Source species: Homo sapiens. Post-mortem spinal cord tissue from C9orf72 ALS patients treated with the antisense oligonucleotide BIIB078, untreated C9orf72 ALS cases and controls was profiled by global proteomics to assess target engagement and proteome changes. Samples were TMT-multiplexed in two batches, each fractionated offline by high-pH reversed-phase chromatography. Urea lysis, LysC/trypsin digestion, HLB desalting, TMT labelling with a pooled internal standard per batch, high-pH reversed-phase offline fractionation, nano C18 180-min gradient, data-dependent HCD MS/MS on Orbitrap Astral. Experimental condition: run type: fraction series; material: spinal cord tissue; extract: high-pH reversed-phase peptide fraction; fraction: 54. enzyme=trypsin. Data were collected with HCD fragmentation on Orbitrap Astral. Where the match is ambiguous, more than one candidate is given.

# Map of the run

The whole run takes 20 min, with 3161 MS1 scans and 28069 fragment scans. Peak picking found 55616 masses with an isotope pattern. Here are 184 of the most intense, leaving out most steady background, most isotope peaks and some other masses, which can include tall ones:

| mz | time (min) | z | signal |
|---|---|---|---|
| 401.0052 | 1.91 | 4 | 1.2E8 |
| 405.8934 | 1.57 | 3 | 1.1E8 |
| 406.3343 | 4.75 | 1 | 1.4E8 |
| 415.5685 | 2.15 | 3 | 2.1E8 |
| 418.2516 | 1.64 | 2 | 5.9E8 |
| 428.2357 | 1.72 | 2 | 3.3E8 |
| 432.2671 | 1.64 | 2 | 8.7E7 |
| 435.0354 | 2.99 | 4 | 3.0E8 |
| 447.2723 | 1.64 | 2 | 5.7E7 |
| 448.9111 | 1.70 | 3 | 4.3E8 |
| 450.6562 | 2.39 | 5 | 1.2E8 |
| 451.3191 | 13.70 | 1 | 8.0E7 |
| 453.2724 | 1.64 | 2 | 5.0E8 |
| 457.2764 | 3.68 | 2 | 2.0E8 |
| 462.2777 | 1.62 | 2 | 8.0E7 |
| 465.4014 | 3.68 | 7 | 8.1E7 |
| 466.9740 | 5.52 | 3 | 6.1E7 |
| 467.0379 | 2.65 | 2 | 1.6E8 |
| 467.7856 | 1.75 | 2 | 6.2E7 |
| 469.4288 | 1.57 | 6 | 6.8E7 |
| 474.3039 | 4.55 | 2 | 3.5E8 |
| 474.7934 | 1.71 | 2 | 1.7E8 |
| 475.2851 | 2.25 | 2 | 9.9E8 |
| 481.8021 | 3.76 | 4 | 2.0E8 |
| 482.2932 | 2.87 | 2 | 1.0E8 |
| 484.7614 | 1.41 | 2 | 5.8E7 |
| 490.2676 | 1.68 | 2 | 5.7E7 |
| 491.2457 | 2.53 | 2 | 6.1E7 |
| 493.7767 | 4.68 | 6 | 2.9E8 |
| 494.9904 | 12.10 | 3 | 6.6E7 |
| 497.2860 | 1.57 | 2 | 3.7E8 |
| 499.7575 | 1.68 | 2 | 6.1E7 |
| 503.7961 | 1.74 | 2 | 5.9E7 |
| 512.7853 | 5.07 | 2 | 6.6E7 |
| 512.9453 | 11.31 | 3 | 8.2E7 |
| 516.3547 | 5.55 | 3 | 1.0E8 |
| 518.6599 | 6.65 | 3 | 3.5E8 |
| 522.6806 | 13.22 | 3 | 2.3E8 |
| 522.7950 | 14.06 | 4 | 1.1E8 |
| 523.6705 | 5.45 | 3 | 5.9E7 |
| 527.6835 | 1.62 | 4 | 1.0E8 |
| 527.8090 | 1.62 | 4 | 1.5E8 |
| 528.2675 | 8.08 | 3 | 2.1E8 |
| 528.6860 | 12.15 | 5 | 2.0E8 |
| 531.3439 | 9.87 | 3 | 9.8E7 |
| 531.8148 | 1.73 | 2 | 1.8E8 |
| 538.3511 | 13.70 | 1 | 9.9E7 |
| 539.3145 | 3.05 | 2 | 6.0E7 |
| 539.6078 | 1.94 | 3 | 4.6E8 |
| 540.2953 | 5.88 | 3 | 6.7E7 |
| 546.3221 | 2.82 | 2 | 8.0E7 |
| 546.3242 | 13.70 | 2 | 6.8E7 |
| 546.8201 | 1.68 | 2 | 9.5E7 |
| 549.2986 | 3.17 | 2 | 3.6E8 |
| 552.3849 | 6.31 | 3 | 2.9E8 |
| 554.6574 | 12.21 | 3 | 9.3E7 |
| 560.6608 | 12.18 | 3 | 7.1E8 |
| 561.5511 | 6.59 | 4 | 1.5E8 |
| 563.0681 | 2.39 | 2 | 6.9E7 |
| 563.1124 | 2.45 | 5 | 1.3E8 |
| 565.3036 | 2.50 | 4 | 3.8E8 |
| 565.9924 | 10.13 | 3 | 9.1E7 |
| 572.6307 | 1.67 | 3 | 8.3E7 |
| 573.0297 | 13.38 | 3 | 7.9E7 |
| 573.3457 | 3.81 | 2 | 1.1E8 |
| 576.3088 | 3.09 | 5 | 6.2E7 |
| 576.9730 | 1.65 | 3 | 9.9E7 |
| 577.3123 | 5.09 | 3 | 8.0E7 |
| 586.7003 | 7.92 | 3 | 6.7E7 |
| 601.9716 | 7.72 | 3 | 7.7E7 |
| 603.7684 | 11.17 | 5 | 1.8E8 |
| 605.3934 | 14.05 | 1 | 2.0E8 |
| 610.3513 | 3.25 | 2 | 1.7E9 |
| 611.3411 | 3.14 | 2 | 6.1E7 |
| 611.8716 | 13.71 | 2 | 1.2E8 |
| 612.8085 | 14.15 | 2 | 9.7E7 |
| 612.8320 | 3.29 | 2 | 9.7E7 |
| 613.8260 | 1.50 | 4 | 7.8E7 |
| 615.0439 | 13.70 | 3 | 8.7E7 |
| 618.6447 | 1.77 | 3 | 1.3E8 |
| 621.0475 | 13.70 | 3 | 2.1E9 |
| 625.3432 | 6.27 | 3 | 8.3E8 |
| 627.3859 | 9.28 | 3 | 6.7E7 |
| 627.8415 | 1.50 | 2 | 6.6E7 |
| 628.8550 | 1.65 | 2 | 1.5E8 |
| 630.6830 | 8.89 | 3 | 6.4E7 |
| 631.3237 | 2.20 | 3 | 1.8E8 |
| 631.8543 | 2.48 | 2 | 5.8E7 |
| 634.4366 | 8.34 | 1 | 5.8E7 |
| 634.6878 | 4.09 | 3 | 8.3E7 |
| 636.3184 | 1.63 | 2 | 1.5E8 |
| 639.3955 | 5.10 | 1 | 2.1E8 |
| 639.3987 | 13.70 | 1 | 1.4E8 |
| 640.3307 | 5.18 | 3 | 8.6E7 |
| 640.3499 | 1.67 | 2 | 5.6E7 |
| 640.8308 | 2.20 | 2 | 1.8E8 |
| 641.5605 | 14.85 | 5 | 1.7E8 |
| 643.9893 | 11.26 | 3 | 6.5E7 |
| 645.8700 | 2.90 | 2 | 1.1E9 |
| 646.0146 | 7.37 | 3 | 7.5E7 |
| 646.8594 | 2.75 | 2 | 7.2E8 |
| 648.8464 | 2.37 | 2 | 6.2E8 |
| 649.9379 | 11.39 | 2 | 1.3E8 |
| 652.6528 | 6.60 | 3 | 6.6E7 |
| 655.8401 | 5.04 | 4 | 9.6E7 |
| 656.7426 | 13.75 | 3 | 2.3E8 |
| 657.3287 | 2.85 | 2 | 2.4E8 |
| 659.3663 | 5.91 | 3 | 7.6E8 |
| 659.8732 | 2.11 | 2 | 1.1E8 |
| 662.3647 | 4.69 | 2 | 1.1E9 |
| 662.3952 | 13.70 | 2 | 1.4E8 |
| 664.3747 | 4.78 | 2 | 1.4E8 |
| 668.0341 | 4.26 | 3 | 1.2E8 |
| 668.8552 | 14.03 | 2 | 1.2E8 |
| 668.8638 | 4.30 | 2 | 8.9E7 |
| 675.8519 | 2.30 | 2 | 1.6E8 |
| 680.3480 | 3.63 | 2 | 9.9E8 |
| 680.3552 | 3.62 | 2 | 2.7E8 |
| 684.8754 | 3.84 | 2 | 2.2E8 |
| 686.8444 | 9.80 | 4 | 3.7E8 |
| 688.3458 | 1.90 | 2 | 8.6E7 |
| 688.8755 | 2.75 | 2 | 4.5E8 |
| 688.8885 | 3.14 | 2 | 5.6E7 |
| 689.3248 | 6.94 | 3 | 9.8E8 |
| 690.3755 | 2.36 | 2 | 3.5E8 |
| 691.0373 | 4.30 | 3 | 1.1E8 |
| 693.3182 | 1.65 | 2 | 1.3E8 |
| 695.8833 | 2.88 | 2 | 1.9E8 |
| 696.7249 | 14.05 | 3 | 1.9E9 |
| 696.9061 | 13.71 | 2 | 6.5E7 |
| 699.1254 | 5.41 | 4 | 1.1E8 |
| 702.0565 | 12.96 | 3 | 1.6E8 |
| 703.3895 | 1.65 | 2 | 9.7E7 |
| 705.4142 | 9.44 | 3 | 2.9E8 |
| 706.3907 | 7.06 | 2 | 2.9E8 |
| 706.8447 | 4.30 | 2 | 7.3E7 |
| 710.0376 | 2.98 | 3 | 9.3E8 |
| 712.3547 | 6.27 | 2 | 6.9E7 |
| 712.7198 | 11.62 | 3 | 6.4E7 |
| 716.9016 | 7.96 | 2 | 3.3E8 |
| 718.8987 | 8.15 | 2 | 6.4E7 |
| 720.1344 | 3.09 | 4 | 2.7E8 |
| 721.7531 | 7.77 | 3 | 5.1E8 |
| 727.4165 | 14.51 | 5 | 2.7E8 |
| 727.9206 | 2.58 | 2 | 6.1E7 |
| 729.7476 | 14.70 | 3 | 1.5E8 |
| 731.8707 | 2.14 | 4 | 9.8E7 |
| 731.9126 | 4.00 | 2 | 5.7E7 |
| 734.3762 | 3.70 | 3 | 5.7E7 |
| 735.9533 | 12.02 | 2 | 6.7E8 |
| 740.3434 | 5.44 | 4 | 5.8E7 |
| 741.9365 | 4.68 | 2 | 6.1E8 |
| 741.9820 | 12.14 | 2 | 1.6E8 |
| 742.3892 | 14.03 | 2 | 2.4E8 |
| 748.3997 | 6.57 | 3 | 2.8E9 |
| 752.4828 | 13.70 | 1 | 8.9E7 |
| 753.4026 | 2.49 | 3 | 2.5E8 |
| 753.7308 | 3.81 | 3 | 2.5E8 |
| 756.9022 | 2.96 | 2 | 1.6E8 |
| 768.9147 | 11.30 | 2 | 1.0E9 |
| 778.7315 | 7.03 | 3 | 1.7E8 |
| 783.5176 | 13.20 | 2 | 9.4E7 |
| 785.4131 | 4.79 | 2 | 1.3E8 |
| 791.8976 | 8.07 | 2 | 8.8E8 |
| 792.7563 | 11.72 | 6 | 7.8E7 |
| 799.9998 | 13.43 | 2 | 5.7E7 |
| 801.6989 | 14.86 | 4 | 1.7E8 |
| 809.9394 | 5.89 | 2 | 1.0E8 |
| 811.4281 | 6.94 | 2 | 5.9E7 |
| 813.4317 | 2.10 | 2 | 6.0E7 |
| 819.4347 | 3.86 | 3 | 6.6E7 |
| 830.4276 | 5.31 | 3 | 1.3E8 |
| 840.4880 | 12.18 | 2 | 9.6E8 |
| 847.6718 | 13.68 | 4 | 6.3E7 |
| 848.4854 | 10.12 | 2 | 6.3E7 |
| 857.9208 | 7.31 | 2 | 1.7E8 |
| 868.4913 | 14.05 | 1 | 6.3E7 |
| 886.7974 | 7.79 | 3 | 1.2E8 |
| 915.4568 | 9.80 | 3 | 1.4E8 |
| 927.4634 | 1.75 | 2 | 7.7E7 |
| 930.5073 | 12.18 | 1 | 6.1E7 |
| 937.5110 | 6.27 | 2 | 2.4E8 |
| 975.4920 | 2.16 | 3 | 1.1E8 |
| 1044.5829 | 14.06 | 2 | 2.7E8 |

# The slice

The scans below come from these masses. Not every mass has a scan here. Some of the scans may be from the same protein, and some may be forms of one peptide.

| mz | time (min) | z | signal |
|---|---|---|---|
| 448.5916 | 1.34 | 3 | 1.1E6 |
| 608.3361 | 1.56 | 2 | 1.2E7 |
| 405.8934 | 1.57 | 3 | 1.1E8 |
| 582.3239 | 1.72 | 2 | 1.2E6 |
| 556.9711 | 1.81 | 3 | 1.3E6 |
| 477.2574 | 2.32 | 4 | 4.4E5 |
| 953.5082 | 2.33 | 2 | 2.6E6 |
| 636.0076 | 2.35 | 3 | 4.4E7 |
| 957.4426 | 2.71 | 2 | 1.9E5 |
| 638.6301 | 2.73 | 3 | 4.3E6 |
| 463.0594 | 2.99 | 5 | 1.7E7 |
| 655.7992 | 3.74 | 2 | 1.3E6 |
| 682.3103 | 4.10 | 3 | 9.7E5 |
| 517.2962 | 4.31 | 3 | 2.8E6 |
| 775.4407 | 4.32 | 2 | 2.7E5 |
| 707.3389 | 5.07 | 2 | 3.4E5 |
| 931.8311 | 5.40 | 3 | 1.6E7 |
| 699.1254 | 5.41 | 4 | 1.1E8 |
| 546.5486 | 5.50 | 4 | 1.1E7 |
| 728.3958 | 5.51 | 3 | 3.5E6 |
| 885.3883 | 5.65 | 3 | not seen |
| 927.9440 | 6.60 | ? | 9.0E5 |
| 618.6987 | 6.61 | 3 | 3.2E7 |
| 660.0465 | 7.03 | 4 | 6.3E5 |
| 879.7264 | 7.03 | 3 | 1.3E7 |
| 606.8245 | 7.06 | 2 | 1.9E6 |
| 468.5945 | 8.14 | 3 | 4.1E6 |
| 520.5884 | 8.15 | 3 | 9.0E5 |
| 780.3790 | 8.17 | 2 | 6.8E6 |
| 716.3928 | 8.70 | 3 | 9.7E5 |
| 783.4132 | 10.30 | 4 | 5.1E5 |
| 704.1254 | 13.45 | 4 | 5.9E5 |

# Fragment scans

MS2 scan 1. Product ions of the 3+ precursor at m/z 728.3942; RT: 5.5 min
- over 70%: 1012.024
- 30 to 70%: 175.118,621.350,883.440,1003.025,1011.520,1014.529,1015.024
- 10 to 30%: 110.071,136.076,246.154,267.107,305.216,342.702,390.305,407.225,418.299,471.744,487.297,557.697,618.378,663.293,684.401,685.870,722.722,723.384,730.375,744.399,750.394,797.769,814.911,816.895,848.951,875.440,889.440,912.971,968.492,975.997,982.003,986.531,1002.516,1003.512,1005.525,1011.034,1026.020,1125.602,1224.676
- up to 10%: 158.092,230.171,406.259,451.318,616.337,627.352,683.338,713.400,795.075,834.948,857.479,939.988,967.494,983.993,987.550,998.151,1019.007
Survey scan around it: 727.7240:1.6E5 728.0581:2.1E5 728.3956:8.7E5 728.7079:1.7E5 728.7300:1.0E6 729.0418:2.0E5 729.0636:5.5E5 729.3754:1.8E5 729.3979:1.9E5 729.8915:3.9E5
Peak assignments: [(175.118, "y1"), (246.154, "y2"), (487.297, "y4"), (616.337, "y5"), (744.399, "y6"), (857.479, "y7"), (986.531, "y8"), (621.350, "y10++"), (685.870, "y11++"), (750.394, "y12++"), (814.911, "y13++"), (883.440, "y14++"), (418.299, "b1"), (684.401, "b3"), (342.702, "b3++"), (407.225, "b4++"), (471.744, "b5++"), (848.951, "b11++"), (912.971, "b12++"), (158.092, "y1-NH3"), (1125.602, "y9-NH3"), (1224.676, "y10-NH3"), (390.305, "a1"), (722.722, "prec-NH3+++"), (267.107, "internal HE"), (110.071, "imm H"), (305.216, "whole tag")]
Plausible peptides:
1. (tmtpro)-IHEEEVRELQEQLAR (0.99)

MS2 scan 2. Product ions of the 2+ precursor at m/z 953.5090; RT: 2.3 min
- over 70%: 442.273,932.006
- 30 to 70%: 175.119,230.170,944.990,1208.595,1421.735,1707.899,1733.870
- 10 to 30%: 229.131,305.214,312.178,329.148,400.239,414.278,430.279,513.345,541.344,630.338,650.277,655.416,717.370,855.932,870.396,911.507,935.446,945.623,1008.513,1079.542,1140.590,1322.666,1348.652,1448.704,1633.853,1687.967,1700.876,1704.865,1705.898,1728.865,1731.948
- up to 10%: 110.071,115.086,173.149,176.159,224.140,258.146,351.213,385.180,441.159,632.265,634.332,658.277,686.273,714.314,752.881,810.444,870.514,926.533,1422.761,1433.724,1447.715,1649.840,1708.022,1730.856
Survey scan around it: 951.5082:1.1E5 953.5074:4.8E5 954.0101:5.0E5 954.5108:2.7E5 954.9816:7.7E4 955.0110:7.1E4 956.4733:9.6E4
Peak assignments: [(175.119, "y1"), (430.279, "y4"), (1008.513, "y9"), (1079.542, "y10"), (1208.595, "y11"), (442.273, "b1"), (541.344, "b2"), (229.131, "y2-NH3"), (1348.652, "y12-NH3"), (1447.715, "y13-NH3"), (810.444, "b4-NH3"), (414.278, "a1"), (513.345, "a2"), (944.990, "prec-NH3++"), (329.148, "internal QEA"), (110.071, "imm H"), (305.214, "whole tag")]
Plausible peptides:
1. (tmtpro)-HVR(cit)EAASYQEALAR (0.90)

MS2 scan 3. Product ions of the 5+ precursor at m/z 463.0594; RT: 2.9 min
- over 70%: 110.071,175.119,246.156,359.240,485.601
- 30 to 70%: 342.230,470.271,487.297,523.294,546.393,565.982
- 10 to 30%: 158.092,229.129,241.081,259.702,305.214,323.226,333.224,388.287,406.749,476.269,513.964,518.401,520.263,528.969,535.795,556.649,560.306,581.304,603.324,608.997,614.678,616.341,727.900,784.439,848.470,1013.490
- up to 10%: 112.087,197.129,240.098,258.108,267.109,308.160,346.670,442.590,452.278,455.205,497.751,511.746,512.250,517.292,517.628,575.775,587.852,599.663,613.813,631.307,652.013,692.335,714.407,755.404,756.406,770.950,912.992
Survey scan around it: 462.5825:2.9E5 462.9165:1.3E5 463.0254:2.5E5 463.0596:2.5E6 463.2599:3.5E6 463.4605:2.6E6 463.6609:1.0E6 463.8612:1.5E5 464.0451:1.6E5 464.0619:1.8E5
Compared with scan 1, this peptide measures about 128.10 Da heavier. Recurring here: scan 1's y1, y2, y4 and y5. Shifted by that mass, divided by the ion's charge: that scan's b1 to 546.393 (b2 here), b3++ to 406.749 (b4++ here), b5++ to 535.795 (b6++ here), b11++ to 912.992 (b12++ here).
Peak assignments: [(175.119, "y1"), (246.156, "y2"), (359.240, "y3"), (487.297, "y4"), (616.341, "y5"), (546.393, "b2"), (342.230, "b3++"), (406.749, "b4++"), (535.795, "b6++"), (442.590, "b8+++"), (727.900, "b9++"), (485.601, "b9+++"), (784.439, "b10++"), (523.294, "b10+++"), (848.470, "b11++"), (565.982, "b11+++"), (912.992, "b12++"), (608.997, "b12+++"), (158.092, "y1-NH3"), (229.129, "y2-NH3"), (470.271, "y4-NH3"), (333.224, "b3-H2O++"), (518.401, "a2"), (240.098, "internal QE-H2O"), (258.108, "internal QE"), (267.109, "internal HE"), (110.071, "imm H"), (112.087, "imm R-NH3"), (305.214, "whole tag")]
Plausible peptides:
1. K(tmtpro)IHEEEVRELQEQLAR (0.55)
2. (tmtpro)-KIHEEEVRELQEQLAR (0.40)

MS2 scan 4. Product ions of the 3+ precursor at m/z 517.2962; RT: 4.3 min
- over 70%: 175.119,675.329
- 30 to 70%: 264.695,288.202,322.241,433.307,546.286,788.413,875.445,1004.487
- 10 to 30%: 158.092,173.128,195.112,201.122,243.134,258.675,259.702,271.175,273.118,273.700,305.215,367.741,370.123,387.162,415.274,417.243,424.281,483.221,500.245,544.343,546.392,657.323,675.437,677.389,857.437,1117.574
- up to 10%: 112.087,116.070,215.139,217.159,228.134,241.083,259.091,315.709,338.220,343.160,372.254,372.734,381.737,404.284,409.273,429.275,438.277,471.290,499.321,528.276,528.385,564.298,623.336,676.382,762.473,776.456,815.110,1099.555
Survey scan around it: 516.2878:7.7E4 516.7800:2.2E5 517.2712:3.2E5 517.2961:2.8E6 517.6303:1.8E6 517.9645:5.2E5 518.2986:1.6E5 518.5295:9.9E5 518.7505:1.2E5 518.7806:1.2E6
Peak assignments: [(175.119, "y1"), (288.202, "y2"), (417.243, "y3"), (546.286, "y4"), (675.329, "y5"), (788.413, "y6"), (875.445, "y7"), (1004.487, "y8"), (1117.574, "y9"), (433.307, "b1"), (217.159, "b1++"), (546.392, "b2"), (273.700, "b2++"), (675.437, "b3"), (338.220, "b3++"), (762.473, "b4"), (381.737, "b4++"), (438.277, "b5++"), (158.092, "y1-NH3"), (271.175, "y2-NH3"), (528.276, "y4-H2O"), (657.323, "y5-H2O"), (857.437, "y7-H2O"), (1099.555, "y9-H2O"), (528.385, "b2-H2O"), (264.695, "b2-H2O++"), (372.734, "b4-H2O++"), (429.275, "b5-H2O++"), (173.128, "internal SL-CO"), (201.122, "internal SL"), (215.139, "internal IE-CO"), (241.083, "internal EE-H2O"), (243.134, "internal IE"), (259.091, "internal EE"), (112.087, "imm R-NH3"), (305.215, "whole tag")]
Plausible peptides:
1. (tmtpro)-KIESLEEEIR (0.99)

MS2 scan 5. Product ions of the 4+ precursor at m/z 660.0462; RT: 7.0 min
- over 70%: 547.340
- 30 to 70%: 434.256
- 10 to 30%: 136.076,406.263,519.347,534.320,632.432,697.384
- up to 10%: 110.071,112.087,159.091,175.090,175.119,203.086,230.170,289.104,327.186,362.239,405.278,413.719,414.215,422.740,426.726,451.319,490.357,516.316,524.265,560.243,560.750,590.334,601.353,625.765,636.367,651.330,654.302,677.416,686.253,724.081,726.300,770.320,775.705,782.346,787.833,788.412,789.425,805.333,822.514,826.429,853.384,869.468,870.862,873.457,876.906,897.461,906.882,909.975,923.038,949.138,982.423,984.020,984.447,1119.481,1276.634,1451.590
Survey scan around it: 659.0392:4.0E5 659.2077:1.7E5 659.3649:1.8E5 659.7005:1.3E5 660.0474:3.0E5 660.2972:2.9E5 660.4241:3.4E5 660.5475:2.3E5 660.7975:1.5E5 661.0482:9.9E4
Peak assignments: [(175.119, "y1"), (524.265, "y3"), (782.346, "y5"), (853.384, "y6"), (982.423, "y7"), (1119.481, "y8"), (560.243, "y8++"), (625.765, "y9++"), (1451.590, "y11"), (726.300, "y11++"), (805.333, "y13++"), (870.862, "y14++"), (406.263, "b1"), (534.320, "b2"), (697.384, "b3"), (826.429, "b4"), (897.461, "b5"), (516.316, "b2-H2O"), (869.468, "a5"), (110.071, "imm H"), (112.087, "imm R-NH3"), (136.076, "imm Y"), (159.091, "imm W")]
Plausible peptides:
1. (tmtpro)-TQYEAMASSNMHEAEEWYR (0.99)

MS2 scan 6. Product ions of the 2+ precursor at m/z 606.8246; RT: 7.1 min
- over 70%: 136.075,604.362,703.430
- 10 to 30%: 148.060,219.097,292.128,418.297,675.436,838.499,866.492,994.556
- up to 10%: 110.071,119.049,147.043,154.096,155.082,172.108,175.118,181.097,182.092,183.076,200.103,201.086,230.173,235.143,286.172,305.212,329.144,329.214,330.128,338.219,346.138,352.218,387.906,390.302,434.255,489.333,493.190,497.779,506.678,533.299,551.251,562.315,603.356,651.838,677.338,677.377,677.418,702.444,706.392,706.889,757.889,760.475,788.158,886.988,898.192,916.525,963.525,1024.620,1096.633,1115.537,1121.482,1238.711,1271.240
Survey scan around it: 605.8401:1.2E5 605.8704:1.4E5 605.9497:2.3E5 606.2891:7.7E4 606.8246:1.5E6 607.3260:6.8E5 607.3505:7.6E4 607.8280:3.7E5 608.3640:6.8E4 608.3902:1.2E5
Peak assignments: [(148.060, "y1"), (219.097, "y2"), (418.297, "b1"), (489.333, "b2"), (604.362, "b3"), (703.430, "b4"), (866.492, "b5"), (994.556, "b6"), (201.086, "y2-H2O"), (329.144, "y3-H2O"), (330.128, "y3-NH3"), (493.190, "y4-NH3"), (390.302, "a1"), (675.436, "a4"), (838.499, "a5"), (172.108, "internal QA-CO"), (200.103, "internal QA"), (292.128, "internal YQ"), (136.075, "imm Y"), (305.212, "whole tag")]
Plausible peptides:
1. (tmtpro)-LADVYQAE (0.99)

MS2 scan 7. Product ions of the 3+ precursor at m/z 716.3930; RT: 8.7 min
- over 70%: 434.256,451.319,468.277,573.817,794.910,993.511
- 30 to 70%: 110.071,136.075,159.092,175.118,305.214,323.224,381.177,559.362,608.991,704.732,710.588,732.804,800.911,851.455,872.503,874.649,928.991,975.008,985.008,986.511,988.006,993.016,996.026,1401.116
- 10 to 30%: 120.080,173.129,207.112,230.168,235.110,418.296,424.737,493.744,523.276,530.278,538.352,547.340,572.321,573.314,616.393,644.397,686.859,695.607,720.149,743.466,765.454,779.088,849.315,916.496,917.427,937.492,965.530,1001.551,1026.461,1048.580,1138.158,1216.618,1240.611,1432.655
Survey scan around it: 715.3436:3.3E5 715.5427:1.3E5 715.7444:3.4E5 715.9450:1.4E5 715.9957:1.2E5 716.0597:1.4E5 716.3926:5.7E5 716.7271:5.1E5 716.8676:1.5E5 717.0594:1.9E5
Peak assignments: [(175.118, "y1"), (559.362, "y5"), (1216.618, "y11"), (686.859, "y12++"), (800.911, "y14++"), (418.296, "b1"), (547.340, "b2"), (794.910, "b11++"), (851.455, "b12++"), (937.492, "b14++"), (928.991, "b14-NH3++"), (305.214, "whole tag")]
Plausible peptides:
1. (tmtpro)-LEVERDN(deam)LAQDLATVR (0.50)
2. (tmtpro)-LEVERDNLAQ(deam)DLATVR (0.35)

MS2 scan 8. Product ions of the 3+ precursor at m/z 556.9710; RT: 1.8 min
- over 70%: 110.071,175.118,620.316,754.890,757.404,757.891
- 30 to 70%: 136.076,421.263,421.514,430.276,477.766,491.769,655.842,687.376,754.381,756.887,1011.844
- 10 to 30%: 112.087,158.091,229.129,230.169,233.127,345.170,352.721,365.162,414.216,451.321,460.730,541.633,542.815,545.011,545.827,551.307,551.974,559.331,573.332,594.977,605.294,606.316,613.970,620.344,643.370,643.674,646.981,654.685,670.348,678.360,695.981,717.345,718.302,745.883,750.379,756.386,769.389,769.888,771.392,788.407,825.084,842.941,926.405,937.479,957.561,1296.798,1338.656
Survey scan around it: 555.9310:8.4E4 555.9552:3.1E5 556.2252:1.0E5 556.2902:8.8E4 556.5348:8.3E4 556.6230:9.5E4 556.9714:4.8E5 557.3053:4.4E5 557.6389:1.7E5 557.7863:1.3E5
Peak assignments: [(175.118, "y1"), (430.276, "y4"), (687.376, "y6"), (937.479, "y8"), (491.769, "b6++"), (620.316, "b8++"), (655.842, "b9++"), (158.091, "y1-NH3"), (229.129, "y2-NH3"), (670.348, "y6-NH3"), (460.730, "y8-NH3++"), (573.332, "b2-NH3"), (112.087, "imm R-NH3"), (136.076, "imm Y")]
Plausible peptides:
1. (tmtpro)-REAASYQEALAR (0.70)

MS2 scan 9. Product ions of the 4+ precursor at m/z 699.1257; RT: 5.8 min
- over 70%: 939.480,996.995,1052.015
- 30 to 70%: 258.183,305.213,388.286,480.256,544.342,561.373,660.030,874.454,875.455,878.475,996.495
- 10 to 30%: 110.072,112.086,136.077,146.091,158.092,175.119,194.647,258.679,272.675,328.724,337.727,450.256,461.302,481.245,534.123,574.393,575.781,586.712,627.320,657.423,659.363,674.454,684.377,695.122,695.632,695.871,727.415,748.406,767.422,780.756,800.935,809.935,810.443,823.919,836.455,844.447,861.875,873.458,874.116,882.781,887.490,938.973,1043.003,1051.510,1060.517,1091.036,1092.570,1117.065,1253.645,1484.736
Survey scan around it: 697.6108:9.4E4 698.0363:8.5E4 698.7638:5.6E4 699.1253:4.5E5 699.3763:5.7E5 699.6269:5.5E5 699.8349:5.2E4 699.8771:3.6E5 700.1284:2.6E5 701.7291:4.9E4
Peak assignments: [(175.119, "y1"), (480.256, "y4"), (575.781, "y10++"), (823.919, "y14++"), (874.454, "y15++"), (938.973, "y16++"), (996.495, "y17++"), (1060.517, "y18++"), (1117.065, "y19++"), (561.373, "b2"), (674.454, "b3"), (337.727, "b3++"), (158.092, "y1-NH3"), (1051.510, "y18-H2O++"), (1052.015, "y18-NH3++"), (544.342, "b2-NH3"), (272.675, "b2-NH3++"), (657.423, "b3-NH3"), (328.724, "b3-H2O++"), (878.475, "b12-NH3++"), (1092.570, "b16-NH3++"), (112.086, "imm R-NH3"), (136.077, "imm Y"), (305.213, "whole tag"), (996.995, "y17++ M+1")]
Plausible peptides:
1. QK(tmtpro)LQDETNLRLEAENNLAAYR (0.90)

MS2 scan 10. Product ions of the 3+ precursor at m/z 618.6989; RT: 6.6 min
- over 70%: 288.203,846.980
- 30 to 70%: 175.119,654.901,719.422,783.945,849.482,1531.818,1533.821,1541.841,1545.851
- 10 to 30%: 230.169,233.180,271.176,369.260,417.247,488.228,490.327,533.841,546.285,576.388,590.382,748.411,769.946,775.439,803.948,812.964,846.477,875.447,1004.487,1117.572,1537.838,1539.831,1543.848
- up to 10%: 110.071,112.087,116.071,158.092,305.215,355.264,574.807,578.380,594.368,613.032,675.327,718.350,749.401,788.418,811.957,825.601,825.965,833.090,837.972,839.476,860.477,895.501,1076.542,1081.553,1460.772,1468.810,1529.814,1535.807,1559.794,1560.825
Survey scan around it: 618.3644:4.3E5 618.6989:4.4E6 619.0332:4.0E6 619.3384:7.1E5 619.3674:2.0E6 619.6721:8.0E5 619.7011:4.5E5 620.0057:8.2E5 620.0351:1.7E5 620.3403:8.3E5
Against scan 4, this peptide measures about 304.21 Da heavier. The peaks in common include scan 4's y2, y3, y4, y5, y6, y7, y8 and y9. Moved by the same mass, divided by the ion's charge: scan 4's b1++ to 369.260, b3++ to 490.327, b4++ to 533.841, b5++ to 590.382.
Peak assignments: [(175.119, "y1"), (288.203, "y2"), (417.247, "y3"), (546.285, "y4"), (675.327, "y5"), (788.418, "y6"), (875.447, "y7"), (1004.487, "y8"), (1117.572, "y9"), (369.260, "b1++"), (490.327, "b3++"), (533.841, "b4++"), (590.382, "b5++"), (654.901, "b6++"), (719.422, "b7++"), (783.945, "b8++"), (158.092, "y1-NH3"), (271.176, "y2-NH3"), (775.439, "b8-NH3++"), (613.032, "prec-NH3+++"), (112.087, "imm R-NH3"), (305.215, "whole tag")]
Plausible peptides:
1. (tmtpro)-K(tmtpro)IESLEEEIR (0.99)

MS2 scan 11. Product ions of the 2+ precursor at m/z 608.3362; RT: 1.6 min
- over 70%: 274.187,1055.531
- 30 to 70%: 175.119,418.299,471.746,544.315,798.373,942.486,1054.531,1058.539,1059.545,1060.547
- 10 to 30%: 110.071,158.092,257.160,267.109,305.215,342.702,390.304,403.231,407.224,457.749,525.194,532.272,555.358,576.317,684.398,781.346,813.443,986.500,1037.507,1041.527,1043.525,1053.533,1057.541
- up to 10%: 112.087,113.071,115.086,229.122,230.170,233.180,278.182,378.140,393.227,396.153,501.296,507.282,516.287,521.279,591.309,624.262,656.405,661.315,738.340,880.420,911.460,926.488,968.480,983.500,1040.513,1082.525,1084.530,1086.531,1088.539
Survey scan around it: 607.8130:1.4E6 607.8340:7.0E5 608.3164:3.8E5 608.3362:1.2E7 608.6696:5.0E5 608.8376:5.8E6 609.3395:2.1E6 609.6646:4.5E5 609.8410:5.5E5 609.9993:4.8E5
Relative to scan 1, this peptide measures about 967.50 Da lighter. Recurring here: scan 1's b1, b3, b4++, b5++ and y1.
Peak assignments: [(175.119, "y1"), (274.187, "y2"), (403.231, "y3"), (532.272, "y4"), (661.315, "y5"), (798.373, "y6"), (418.299, "b1"), (555.358, "b2"), (684.398, "b3"), (813.443, "b4"), (407.224, "b4++"), (942.486, "b5"), (471.746, "b5++"), (521.279, "b6++"), (158.092, "y1-NH3"), (257.160, "y2-NH3"), (781.346, "y6-NH3"), (390.304, "a1"), (656.405, "a3"), (267.109, "internal HE"), (378.140, "internal HEE-H2O"), (396.153, "internal HEE"), (525.194, "internal HEEE"), (110.071, "imm H"), (112.087, "imm R-NH3"), (305.215, "whole tag")]
Plausible peptides:
1. (tmtpro)-IHEEEVR (0.99)

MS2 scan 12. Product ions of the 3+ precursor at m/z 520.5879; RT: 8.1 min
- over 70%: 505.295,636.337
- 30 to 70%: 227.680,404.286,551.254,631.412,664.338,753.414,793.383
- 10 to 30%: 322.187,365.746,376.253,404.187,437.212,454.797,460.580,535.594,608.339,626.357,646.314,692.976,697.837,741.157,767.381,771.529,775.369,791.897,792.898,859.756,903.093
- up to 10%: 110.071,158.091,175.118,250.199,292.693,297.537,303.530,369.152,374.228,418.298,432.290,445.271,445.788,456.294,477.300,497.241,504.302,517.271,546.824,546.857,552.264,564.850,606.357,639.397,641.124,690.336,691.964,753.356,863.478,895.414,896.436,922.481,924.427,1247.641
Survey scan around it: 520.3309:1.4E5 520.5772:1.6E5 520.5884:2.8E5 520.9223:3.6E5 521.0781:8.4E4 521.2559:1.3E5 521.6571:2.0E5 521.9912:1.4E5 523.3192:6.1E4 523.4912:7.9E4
Peak assignments: [(322.187, "y2"), (437.212, "y3"), (551.254, "y4"), (664.338, "y5"), (793.383, "y6"), (924.427, "y7"), (376.253, "b1"), (505.295, "b2"), (636.337, "b3"), (767.381, "b4"), (896.436, "b5"), (697.837, "b9++"), (775.369, "y6-H2O"), (477.300, "a2"), (608.339, "a3")]
Plausible peptides:
1. (tmtpro)-AEMMELNDRF (0.99)

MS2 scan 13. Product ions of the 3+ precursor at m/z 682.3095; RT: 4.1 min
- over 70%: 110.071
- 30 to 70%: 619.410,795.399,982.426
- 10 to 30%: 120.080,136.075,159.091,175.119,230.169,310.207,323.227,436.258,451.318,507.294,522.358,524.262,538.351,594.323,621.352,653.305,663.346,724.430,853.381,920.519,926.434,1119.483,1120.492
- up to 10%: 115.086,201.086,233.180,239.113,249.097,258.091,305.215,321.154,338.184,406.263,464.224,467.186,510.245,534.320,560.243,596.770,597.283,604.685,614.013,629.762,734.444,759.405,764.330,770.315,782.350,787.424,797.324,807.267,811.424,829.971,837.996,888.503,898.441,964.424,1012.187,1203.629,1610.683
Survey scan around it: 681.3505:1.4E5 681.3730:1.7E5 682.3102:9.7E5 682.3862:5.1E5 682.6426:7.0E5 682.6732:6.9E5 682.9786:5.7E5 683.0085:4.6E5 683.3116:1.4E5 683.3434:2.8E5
Compared with scan 5, this peptide measures about 592.25 Da lighter. Shared peaks include that scan's y1, y3, y5, y6, y7, y8 and y8++.
Peak assignments: [(175.119, "y1"), (338.184, "y2"), (524.262, "y3"), (653.305, "y4"), (782.350, "y5"), (853.381, "y6"), (982.426, "y7"), (1119.483, "y8"), (560.243, "y8++"), (436.258, "b1"), (507.294, "b2"), (594.323, "b3"), (795.399, "b5"), (926.434, "b6"), (596.770, "b8++"), (321.154, "y2-NH3"), (764.330, "y5-H2O"), (964.424, "y7-H2O"), (663.346, "b4-H2O"), (898.441, "a6"), (201.086, "internal EA"), (467.186, "internal HEAE"), (110.071, "imm H"), (136.075, "imm Y"), (159.091, "imm W"), (305.215, "whole tag"), (1120.492, "y8 M+1")]
Plausible peptides:
1. (tmtpro)-MASSNMHEAEEWYR (0.99)

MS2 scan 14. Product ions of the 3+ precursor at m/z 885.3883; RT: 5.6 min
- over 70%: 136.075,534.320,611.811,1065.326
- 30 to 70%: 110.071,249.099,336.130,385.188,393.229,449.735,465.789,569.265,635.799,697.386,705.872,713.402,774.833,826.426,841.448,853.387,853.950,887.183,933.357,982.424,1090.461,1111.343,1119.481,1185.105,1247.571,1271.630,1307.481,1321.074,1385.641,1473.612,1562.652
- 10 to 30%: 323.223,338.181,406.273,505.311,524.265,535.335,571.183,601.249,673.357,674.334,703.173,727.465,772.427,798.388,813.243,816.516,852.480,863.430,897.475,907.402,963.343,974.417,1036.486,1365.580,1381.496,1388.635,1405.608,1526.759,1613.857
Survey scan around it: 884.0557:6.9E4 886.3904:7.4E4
Peak assignments: [(338.181, "y2"), (524.265, "y3"), (853.387, "y6"), (982.424, "y7"), (1119.481, "y8"), (534.320, "b2"), (697.386, "b3"), (826.426, "b4"), (897.475, "b5"), (1388.635, "b10"), (1562.652, "y13-CH4SO"), (110.071, "imm H"), (136.075, "imm Y")]
Plausible peptides:
1. (tmtpro)-TQYEAMASSN(deam)M(ox)HEAEEWYR (0.30)

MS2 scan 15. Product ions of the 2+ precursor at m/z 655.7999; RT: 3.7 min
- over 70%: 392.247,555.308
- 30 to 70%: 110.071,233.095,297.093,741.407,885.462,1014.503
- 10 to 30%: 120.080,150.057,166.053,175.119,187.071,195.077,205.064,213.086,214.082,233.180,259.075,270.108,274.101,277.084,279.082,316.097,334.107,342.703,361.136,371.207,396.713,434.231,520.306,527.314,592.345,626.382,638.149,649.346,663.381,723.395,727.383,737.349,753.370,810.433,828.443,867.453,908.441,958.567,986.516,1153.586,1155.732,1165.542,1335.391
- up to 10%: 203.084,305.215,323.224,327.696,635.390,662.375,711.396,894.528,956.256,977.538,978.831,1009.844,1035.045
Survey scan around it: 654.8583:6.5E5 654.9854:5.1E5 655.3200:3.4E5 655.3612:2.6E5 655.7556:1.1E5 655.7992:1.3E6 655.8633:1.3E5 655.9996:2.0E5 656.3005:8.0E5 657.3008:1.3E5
Peak assignments: [(150.057, "y1"), (297.093, "y2"), (392.247, "b1"), (555.308, "b2"), (741.407, "b4"), (828.443, "b5"), (885.462, "b6"), (1014.503, "b7"), (233.095, "y2-CH4SO"), (279.082, "y2-H2O"), (723.395, "b4-H2O"), (810.433, "b5-H2O"), (867.453, "b6-H2O"), (527.314, "a2"), (626.382, "a3"), (274.101, "internal SGE"), (316.097, "internal GEM(ox)-H2O"), (334.107, "internal GEM(ox)"), (361.136, "internal SSGE"), (305.215, "whole tag")]
Plausible peptides:
1. (tmtpro)-SYVSSGEM(ox)M (0.65)
2. (tmtpro)-SYVSSGEMM(ox) (0.30)

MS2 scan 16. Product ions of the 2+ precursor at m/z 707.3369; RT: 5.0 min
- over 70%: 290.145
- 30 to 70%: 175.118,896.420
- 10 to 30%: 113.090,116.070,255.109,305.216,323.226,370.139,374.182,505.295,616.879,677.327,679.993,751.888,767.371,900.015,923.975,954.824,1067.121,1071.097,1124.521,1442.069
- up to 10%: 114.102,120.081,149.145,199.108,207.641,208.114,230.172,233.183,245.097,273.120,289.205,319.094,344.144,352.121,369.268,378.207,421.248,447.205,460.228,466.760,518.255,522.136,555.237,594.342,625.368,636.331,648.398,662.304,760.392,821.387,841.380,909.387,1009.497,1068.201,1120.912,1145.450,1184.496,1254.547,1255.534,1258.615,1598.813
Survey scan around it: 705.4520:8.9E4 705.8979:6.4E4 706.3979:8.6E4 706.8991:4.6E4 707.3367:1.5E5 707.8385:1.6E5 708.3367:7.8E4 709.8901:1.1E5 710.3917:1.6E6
Compared with scan 12, the neutral mass is about 146.08 Da lighter. Recurring here: scan 12's b2, b3, b4 and b5. Shifted by that mass: scan 12's y5 to 518.255 (y4 here).
Peak assignments: [(175.118, "y1"), (290.145, "y2"), (518.255, "y4"), (909.387, "y7"), (505.295, "b2"), (636.331, "b3"), (767.371, "b4"), (896.420, "b5"), (1009.497, "b6"), (1124.521, "b7"), (273.120, "y2-NH3"), (344.144, "internal LN(deam)D"), (305.216, "whole tag")]
Plausible peptides:
1. (tmtpro)-AEMMELN(deam)DR (0.99)

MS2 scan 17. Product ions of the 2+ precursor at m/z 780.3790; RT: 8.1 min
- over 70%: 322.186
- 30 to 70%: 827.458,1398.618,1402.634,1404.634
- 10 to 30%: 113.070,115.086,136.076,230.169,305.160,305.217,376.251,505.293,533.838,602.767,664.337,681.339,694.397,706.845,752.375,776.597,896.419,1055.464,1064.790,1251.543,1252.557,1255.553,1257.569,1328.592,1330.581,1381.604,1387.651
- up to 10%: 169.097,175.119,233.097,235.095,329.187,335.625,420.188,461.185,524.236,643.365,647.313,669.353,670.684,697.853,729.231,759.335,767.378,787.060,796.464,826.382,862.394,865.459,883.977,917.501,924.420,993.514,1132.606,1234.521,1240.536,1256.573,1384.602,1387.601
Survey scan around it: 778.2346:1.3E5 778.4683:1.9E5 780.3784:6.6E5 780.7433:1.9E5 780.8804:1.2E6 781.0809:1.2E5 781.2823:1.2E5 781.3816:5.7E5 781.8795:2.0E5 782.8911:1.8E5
The same neutral mass as scan 12, in a different charge state and at about the same time. The peaks in common include scan 12's b1, b2, b4, b5, y2, y5 and y7.
Peak assignments: [(322.186, "y2"), (664.337, "y5"), (924.420, "y7"), (1055.464, "y8"), (376.251, "b1"), (505.293, "b2"), (767.378, "b4"), (896.419, "b5"), (305.160, "y2-NH3"), (420.188, "y3-NH3"), (647.313, "y5-NH3")]
Plausible peptides:
1. (tmtpro)-AEMMELNDRF (0.99)

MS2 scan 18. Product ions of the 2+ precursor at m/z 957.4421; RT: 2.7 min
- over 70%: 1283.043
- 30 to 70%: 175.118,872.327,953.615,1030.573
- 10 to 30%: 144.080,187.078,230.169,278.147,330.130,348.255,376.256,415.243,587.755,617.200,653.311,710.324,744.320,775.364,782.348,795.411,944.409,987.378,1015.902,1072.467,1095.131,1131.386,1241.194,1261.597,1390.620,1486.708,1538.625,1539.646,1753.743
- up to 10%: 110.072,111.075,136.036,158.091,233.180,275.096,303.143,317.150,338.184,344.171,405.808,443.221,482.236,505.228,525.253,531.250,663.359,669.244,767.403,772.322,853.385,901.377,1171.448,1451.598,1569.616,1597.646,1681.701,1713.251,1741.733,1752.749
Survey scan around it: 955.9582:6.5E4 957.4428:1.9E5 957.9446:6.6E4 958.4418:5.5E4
Against scan 13, this peptide measures about 131.04 Da lighter. Shared peaks include that scan's y1, y2, y4, y5 and y6. Moved by the same mass, divided by the ion's charge: that scan's b2 to 376.256 (b1 here), b6 to 795.411 (b5 here), b8++ to 531.250 (b7++ here).
Peak assignments: [(175.118, "y1"), (338.184, "y2"), (653.311, "y4"), (782.348, "y5"), (853.385, "y6"), (1451.598, "y11"), (1538.625, "y12"), (376.256, "b1"), (795.411, "b5"), (531.250, "b7++"), (1261.597, "b9"), (1390.620, "b10"), (158.091, "y1-NH3"), (348.255, "a1"), (767.403, "a5"), (330.130, "internal EAE"), (110.072, "imm H")]
Plausible peptides:
1. (tmtpro)-ASSNMHEAEEWYR (0.99)

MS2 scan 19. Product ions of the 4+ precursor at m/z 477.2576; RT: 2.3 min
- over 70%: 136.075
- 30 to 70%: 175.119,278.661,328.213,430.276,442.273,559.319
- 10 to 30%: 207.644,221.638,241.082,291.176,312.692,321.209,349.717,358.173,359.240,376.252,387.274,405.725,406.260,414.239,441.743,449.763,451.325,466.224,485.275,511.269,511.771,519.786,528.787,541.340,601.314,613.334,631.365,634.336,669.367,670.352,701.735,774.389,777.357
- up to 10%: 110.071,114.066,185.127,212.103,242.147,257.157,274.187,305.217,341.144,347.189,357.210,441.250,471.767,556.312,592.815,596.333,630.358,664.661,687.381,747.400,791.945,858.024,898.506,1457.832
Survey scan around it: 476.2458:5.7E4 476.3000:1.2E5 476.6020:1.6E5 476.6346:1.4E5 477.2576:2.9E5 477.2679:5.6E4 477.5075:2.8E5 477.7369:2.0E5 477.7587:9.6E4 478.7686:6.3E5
Same neutral mass as scan 2, in a different charge state and at about the same time. Shared peaks include that scan's b1, b2, y1 and y4.
Peak assignments: [(175.119, "y1"), (359.240, "y3"), (430.276, "y4"), (559.319, "y5"), (687.381, "y6"), (442.273, "b1"), (221.638, "b1++"), (541.340, "b2"), (349.717, "b3++"), (414.239, "b4++"), (898.506, "b5"), (485.275, "b6++"), (528.787, "b7++"), (774.389, "b11++"), (669.367, "y6-H2O"), (670.352, "y6-NH3"), (405.725, "b4-NH3++"), (519.786, "b7-H2O++"), (601.314, "b8-H2O++"), (185.127, "internal AL"), (358.173, "internal R(cit)EA"), (110.071, "imm H"), (136.075, "imm Y")]
Plausible peptides:
1. (tmtpro)-HVR(cit)EAASYQEALAR (0.90)

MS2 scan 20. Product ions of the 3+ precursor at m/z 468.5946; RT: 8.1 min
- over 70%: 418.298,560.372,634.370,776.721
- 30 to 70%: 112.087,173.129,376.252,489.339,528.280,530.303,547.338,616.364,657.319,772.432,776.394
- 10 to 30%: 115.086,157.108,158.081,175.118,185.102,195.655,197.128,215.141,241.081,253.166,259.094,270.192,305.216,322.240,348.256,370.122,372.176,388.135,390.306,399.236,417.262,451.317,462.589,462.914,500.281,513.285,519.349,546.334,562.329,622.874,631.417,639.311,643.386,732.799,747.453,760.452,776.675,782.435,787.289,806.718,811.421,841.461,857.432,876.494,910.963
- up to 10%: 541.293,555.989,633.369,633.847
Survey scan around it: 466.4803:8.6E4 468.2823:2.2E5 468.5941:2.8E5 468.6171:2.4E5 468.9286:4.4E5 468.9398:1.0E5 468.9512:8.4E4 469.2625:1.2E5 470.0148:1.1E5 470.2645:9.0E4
Peak assignments: [(175.118, "y1"), (399.236, "y3"), (528.280, "y4"), (657.319, "y5"), (857.432, "y7"), (418.298, "b1"), (547.338, "b2"), (634.370, "b3"), (747.453, "b4"), (876.494, "b5"), (157.108, "y1-H2O"), (270.192, "y2-H2O"), (639.311, "y5-H2O"), (616.364, "b3-H2O"), (390.306, "a1"), (519.349, "a2"), (462.589, "prec-H2O+++"), (462.914, "prec-NH3+++"), (370.122, "internal EEE(-h2o)"), (372.176, "internal LEE"), (112.087, "imm R-NH3"), (305.216, "whole tag")]
Plausible peptides:
1. (tmtpro)-IESLEEE(-h2o)IR (0.35)
2. (tmtpro)-IESLEE(-h2o)EIR (0.05)

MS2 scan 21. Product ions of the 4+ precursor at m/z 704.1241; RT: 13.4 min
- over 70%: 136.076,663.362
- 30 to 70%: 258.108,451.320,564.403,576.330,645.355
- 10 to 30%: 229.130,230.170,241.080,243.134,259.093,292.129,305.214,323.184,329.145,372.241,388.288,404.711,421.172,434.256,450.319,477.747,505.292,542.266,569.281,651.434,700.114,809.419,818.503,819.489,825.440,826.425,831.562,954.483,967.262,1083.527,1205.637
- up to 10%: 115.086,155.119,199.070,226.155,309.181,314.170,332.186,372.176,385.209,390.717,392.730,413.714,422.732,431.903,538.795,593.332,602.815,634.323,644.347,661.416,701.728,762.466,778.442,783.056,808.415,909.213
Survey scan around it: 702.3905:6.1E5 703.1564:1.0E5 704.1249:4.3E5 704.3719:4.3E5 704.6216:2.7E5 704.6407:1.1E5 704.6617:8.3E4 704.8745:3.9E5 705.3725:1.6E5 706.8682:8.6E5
Peak assignments: [(451.320, "y1"), (564.403, "y2"), (651.434, "y3"), (762.466, "y4"), (819.489, "y5"), (434.256, "b1"), (505.292, "b2"), (576.330, "b3"), (663.362, "b4"), (826.425, "b5"), (954.483, "b6"), (1083.527, "b7"), (645.355, "b4-H2O"), (808.415, "b5-H2O"), (199.070, "internal Q(-nh3)S"), (241.080, "internal EE-H2O"), (243.134, "internal LE"), (258.108, "internal QE"), (259.093, "internal EE"), (292.129, "internal YQ"), (314.170, "internal EAL"), (329.145, "internal QEA"), (372.176, "internal LEE"), (385.209, "internal EALA"), (421.172, "internal YQE"), (136.076, "imm Y"), (305.214, "whole tag")]
Plausible peptides:
1. (tmtpro)-EAASYQEALARLEEEGQ(-nh3)SLK(tmtpro) (0.70)

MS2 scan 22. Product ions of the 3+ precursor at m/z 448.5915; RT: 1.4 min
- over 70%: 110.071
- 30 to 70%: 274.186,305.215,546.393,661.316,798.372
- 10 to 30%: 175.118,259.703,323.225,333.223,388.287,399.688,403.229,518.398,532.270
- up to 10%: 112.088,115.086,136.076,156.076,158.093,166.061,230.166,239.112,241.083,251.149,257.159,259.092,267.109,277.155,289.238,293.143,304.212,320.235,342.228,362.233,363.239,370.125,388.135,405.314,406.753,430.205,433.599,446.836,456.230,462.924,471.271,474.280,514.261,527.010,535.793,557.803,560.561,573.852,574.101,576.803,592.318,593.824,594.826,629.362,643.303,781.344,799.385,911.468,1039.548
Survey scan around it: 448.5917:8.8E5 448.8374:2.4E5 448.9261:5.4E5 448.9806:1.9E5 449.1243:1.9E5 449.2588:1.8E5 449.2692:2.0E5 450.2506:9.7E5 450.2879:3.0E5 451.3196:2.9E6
Against scan 11, this peptide measures about 128.09 Da heavier. Shared peaks include scan 11's y1, y2, y3, y4, y5 and y6. Moved by the same mass, divided by the ion's charge: that scan's b1 to 546.393 (b2 here), b4++ to 471.271 (b5++ here), b5++ to 535.793 (b6++ here).
Peak assignments: [(175.118, "y1"), (274.186, "y2"), (403.229, "y3"), (532.270, "y4"), (661.316, "y5"), (798.372, "y6"), (399.688, "y6++"), (456.230, "y7++"), (546.393, "b2"), (342.228, "b3++"), (406.753, "b4++"), (471.271, "b5++"), (535.793, "b6++"), (158.093, "y1-NH3"), (257.159, "y2-NH3"), (514.261, "y4-H2O"), (643.303, "y5-H2O"), (781.344, "y6-NH3"), (333.223, "b3-H2O++"), (405.314, "a1"), (518.398, "a2"), (239.112, "internal HE-CO"), (241.083, "internal EE-H2O"), (251.149, "internal IH"), (259.092, "internal EE"), (267.109, "internal HE"), (370.125, "internal EEE-H2O"), (388.135, "internal EEE"), (110.071, "imm H"), (112.088, "imm R-NH3"), (305.215, "whole tag")]
Plausible peptides:
1. K(tmtpro)IHEEEVR (0.75)
2. (tmtpro)-KIHEEEVR (0.20)

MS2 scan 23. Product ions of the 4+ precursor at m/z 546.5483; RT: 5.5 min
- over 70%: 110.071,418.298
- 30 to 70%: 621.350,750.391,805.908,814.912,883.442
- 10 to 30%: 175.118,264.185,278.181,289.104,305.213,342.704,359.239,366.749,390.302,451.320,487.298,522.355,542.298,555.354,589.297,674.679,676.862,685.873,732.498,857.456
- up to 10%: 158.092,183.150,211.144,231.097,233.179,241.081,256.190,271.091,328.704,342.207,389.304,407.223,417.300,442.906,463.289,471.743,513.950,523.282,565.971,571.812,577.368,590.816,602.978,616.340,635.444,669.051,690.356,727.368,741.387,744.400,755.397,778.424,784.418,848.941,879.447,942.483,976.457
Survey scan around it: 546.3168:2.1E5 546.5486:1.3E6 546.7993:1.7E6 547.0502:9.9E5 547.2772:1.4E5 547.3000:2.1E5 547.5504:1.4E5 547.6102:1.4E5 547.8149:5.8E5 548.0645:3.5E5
The same neutral mass as scan 1, in a different charge state and at about the same time. Shared peaks include that scan's y4, y5, y6, y10++, y11++, y12++, y13++ and y14++.
Peak assignments: [(175.118, "y1"), (359.239, "y3"), (487.298, "y4"), (616.340, "y5"), (744.400, "y6"), (571.812, "y9++"), (621.350, "y10++"), (685.873, "y11++"), (750.391, "y12++"), (814.912, "y13++"), (883.442, "y14++"), (589.297, "y14+++"), (418.298, "b1"), (555.354, "b2"), (278.181, "b2++"), (342.704, "b3++"), (407.223, "b4++"), (942.483, "b5"), (471.743, "b5++"), (442.906, "b8+++"), (784.418, "b10++"), (523.282, "b10+++"), (848.941, "b11++"), (158.092, "y1-NH3"), (727.368, "y6-NH3"), (676.862, "y11-H2O++"), (741.387, "y12-H2O++"), (805.908, "y13-H2O++"), (590.816, "b7-NH3++"), (390.302, "a1"), (110.071, "imm H"), (305.213, "whole tag")]
Plausible peptides:
1. (tmtpro)-IHEEEVRELQEQLAR (0.99)

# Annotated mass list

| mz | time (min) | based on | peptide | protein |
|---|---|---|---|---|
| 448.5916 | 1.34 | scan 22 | K(tmtpro)IHEEEVR (site uncertain) | GFAP |
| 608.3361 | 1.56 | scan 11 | (tmtpro)-IHEEEVR | GFAP |
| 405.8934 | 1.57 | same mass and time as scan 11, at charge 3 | (tmtpro)-IHEEEVR | GFAP |
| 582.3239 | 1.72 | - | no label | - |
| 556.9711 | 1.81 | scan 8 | (tmtpro)-REAASYQEALAR (uncertain) | GFAP, if the peptide is right |
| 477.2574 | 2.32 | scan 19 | (tmtpro)-HVR(cit)EAASYQEALAR | GFAP |
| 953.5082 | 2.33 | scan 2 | (tmtpro)-HVR(cit)EAASYQEALAR | GFAP |
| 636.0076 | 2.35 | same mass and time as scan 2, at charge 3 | (tmtpro)-HVR(cit)EAASYQEALAR | GFAP |
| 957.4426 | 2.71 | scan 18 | (tmtpro)-ASSNMHEAEEWYR | GFAP |
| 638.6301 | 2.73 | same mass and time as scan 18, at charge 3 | (tmtpro)-ASSNMHEAEEWYR | GFAP |
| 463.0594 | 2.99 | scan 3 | K(tmtpro)IHEEEVRELQEQLAR (site uncertain) | GFAP |
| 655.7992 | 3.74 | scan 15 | (tmtpro)-SYVSSGEM(ox)M (site uncertain) | GFAP |
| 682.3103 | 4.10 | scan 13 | (tmtpro)-MASSNMHEAEEWYR | GFAP |
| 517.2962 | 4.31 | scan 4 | (tmtpro)-KIESLEEEIR | GFAP |
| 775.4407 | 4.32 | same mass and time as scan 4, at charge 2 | (tmtpro)-KIESLEEEIR | GFAP |
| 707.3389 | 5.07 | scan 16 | (tmtpro)-AEMMELN(deam)DR | GFAP |
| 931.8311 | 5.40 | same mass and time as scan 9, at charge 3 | QK(tmtpro)LQDETNLRLEAENNLAAYR | GFAP |
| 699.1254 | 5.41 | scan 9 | QK(tmtpro)LQDETNLRLEAENNLAAYR | GFAP |
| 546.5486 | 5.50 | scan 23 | (tmtpro)-IHEEEVRELQEQLAR | GFAP |
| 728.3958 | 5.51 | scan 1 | (tmtpro)-IHEEEVRELQEQLAR | GFAP |
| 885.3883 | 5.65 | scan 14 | (tmtpro)-TQYEAMASSN(deam)M(ox)HEAEEWYR (only a guess) | GFAP, if the peptide is right |
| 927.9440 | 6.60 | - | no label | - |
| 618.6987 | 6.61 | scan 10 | (tmtpro)-K(tmtpro)IESLEEEIR | GFAP |
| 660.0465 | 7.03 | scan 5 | (tmtpro)-TQYEAMASSNMHEAEEWYR | GFAP |
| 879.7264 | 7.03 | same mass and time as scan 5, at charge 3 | (tmtpro)-TQYEAMASSNMHEAEEWYR | GFAP |
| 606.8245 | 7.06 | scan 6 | (tmtpro)-LADVYQAE | GFAP |
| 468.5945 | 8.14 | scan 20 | (tmtpro)-IESLEEE(-h2o)IR (only a guess) | GFAP, if the peptide is right |
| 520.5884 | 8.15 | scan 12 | (tmtpro)-AEMMELNDRF | GFAP |
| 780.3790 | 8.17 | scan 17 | (tmtpro)-AEMMELNDRF | GFAP |
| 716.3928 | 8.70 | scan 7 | (tmtpro)-LEVERDN(deam)LAQDLATVR (site uncertain) | GFAP |
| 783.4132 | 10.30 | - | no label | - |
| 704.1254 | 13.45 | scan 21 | (tmtpro)-EAASYQEALARLEEEGQ(-nh3)SLK(tmtpro) (uncertain) | GFAP, if the peptide is right |

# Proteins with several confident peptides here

- Scans 1, 2, 3, 4, 5, 6, 7, 9, 10, 11, 12, 13, 15, 16, 17, 18, 19, 22 and 23: 15 peptides of Glial fibrillary acidic protein (GFAP, P14136). These scans cover residues 13-21, 71-80, 112-119, 137-173, 189-198, 202-217, 240-258 and 317-330 of its 432 residues. Scans 8, 14, 20 and 21 may belong here too.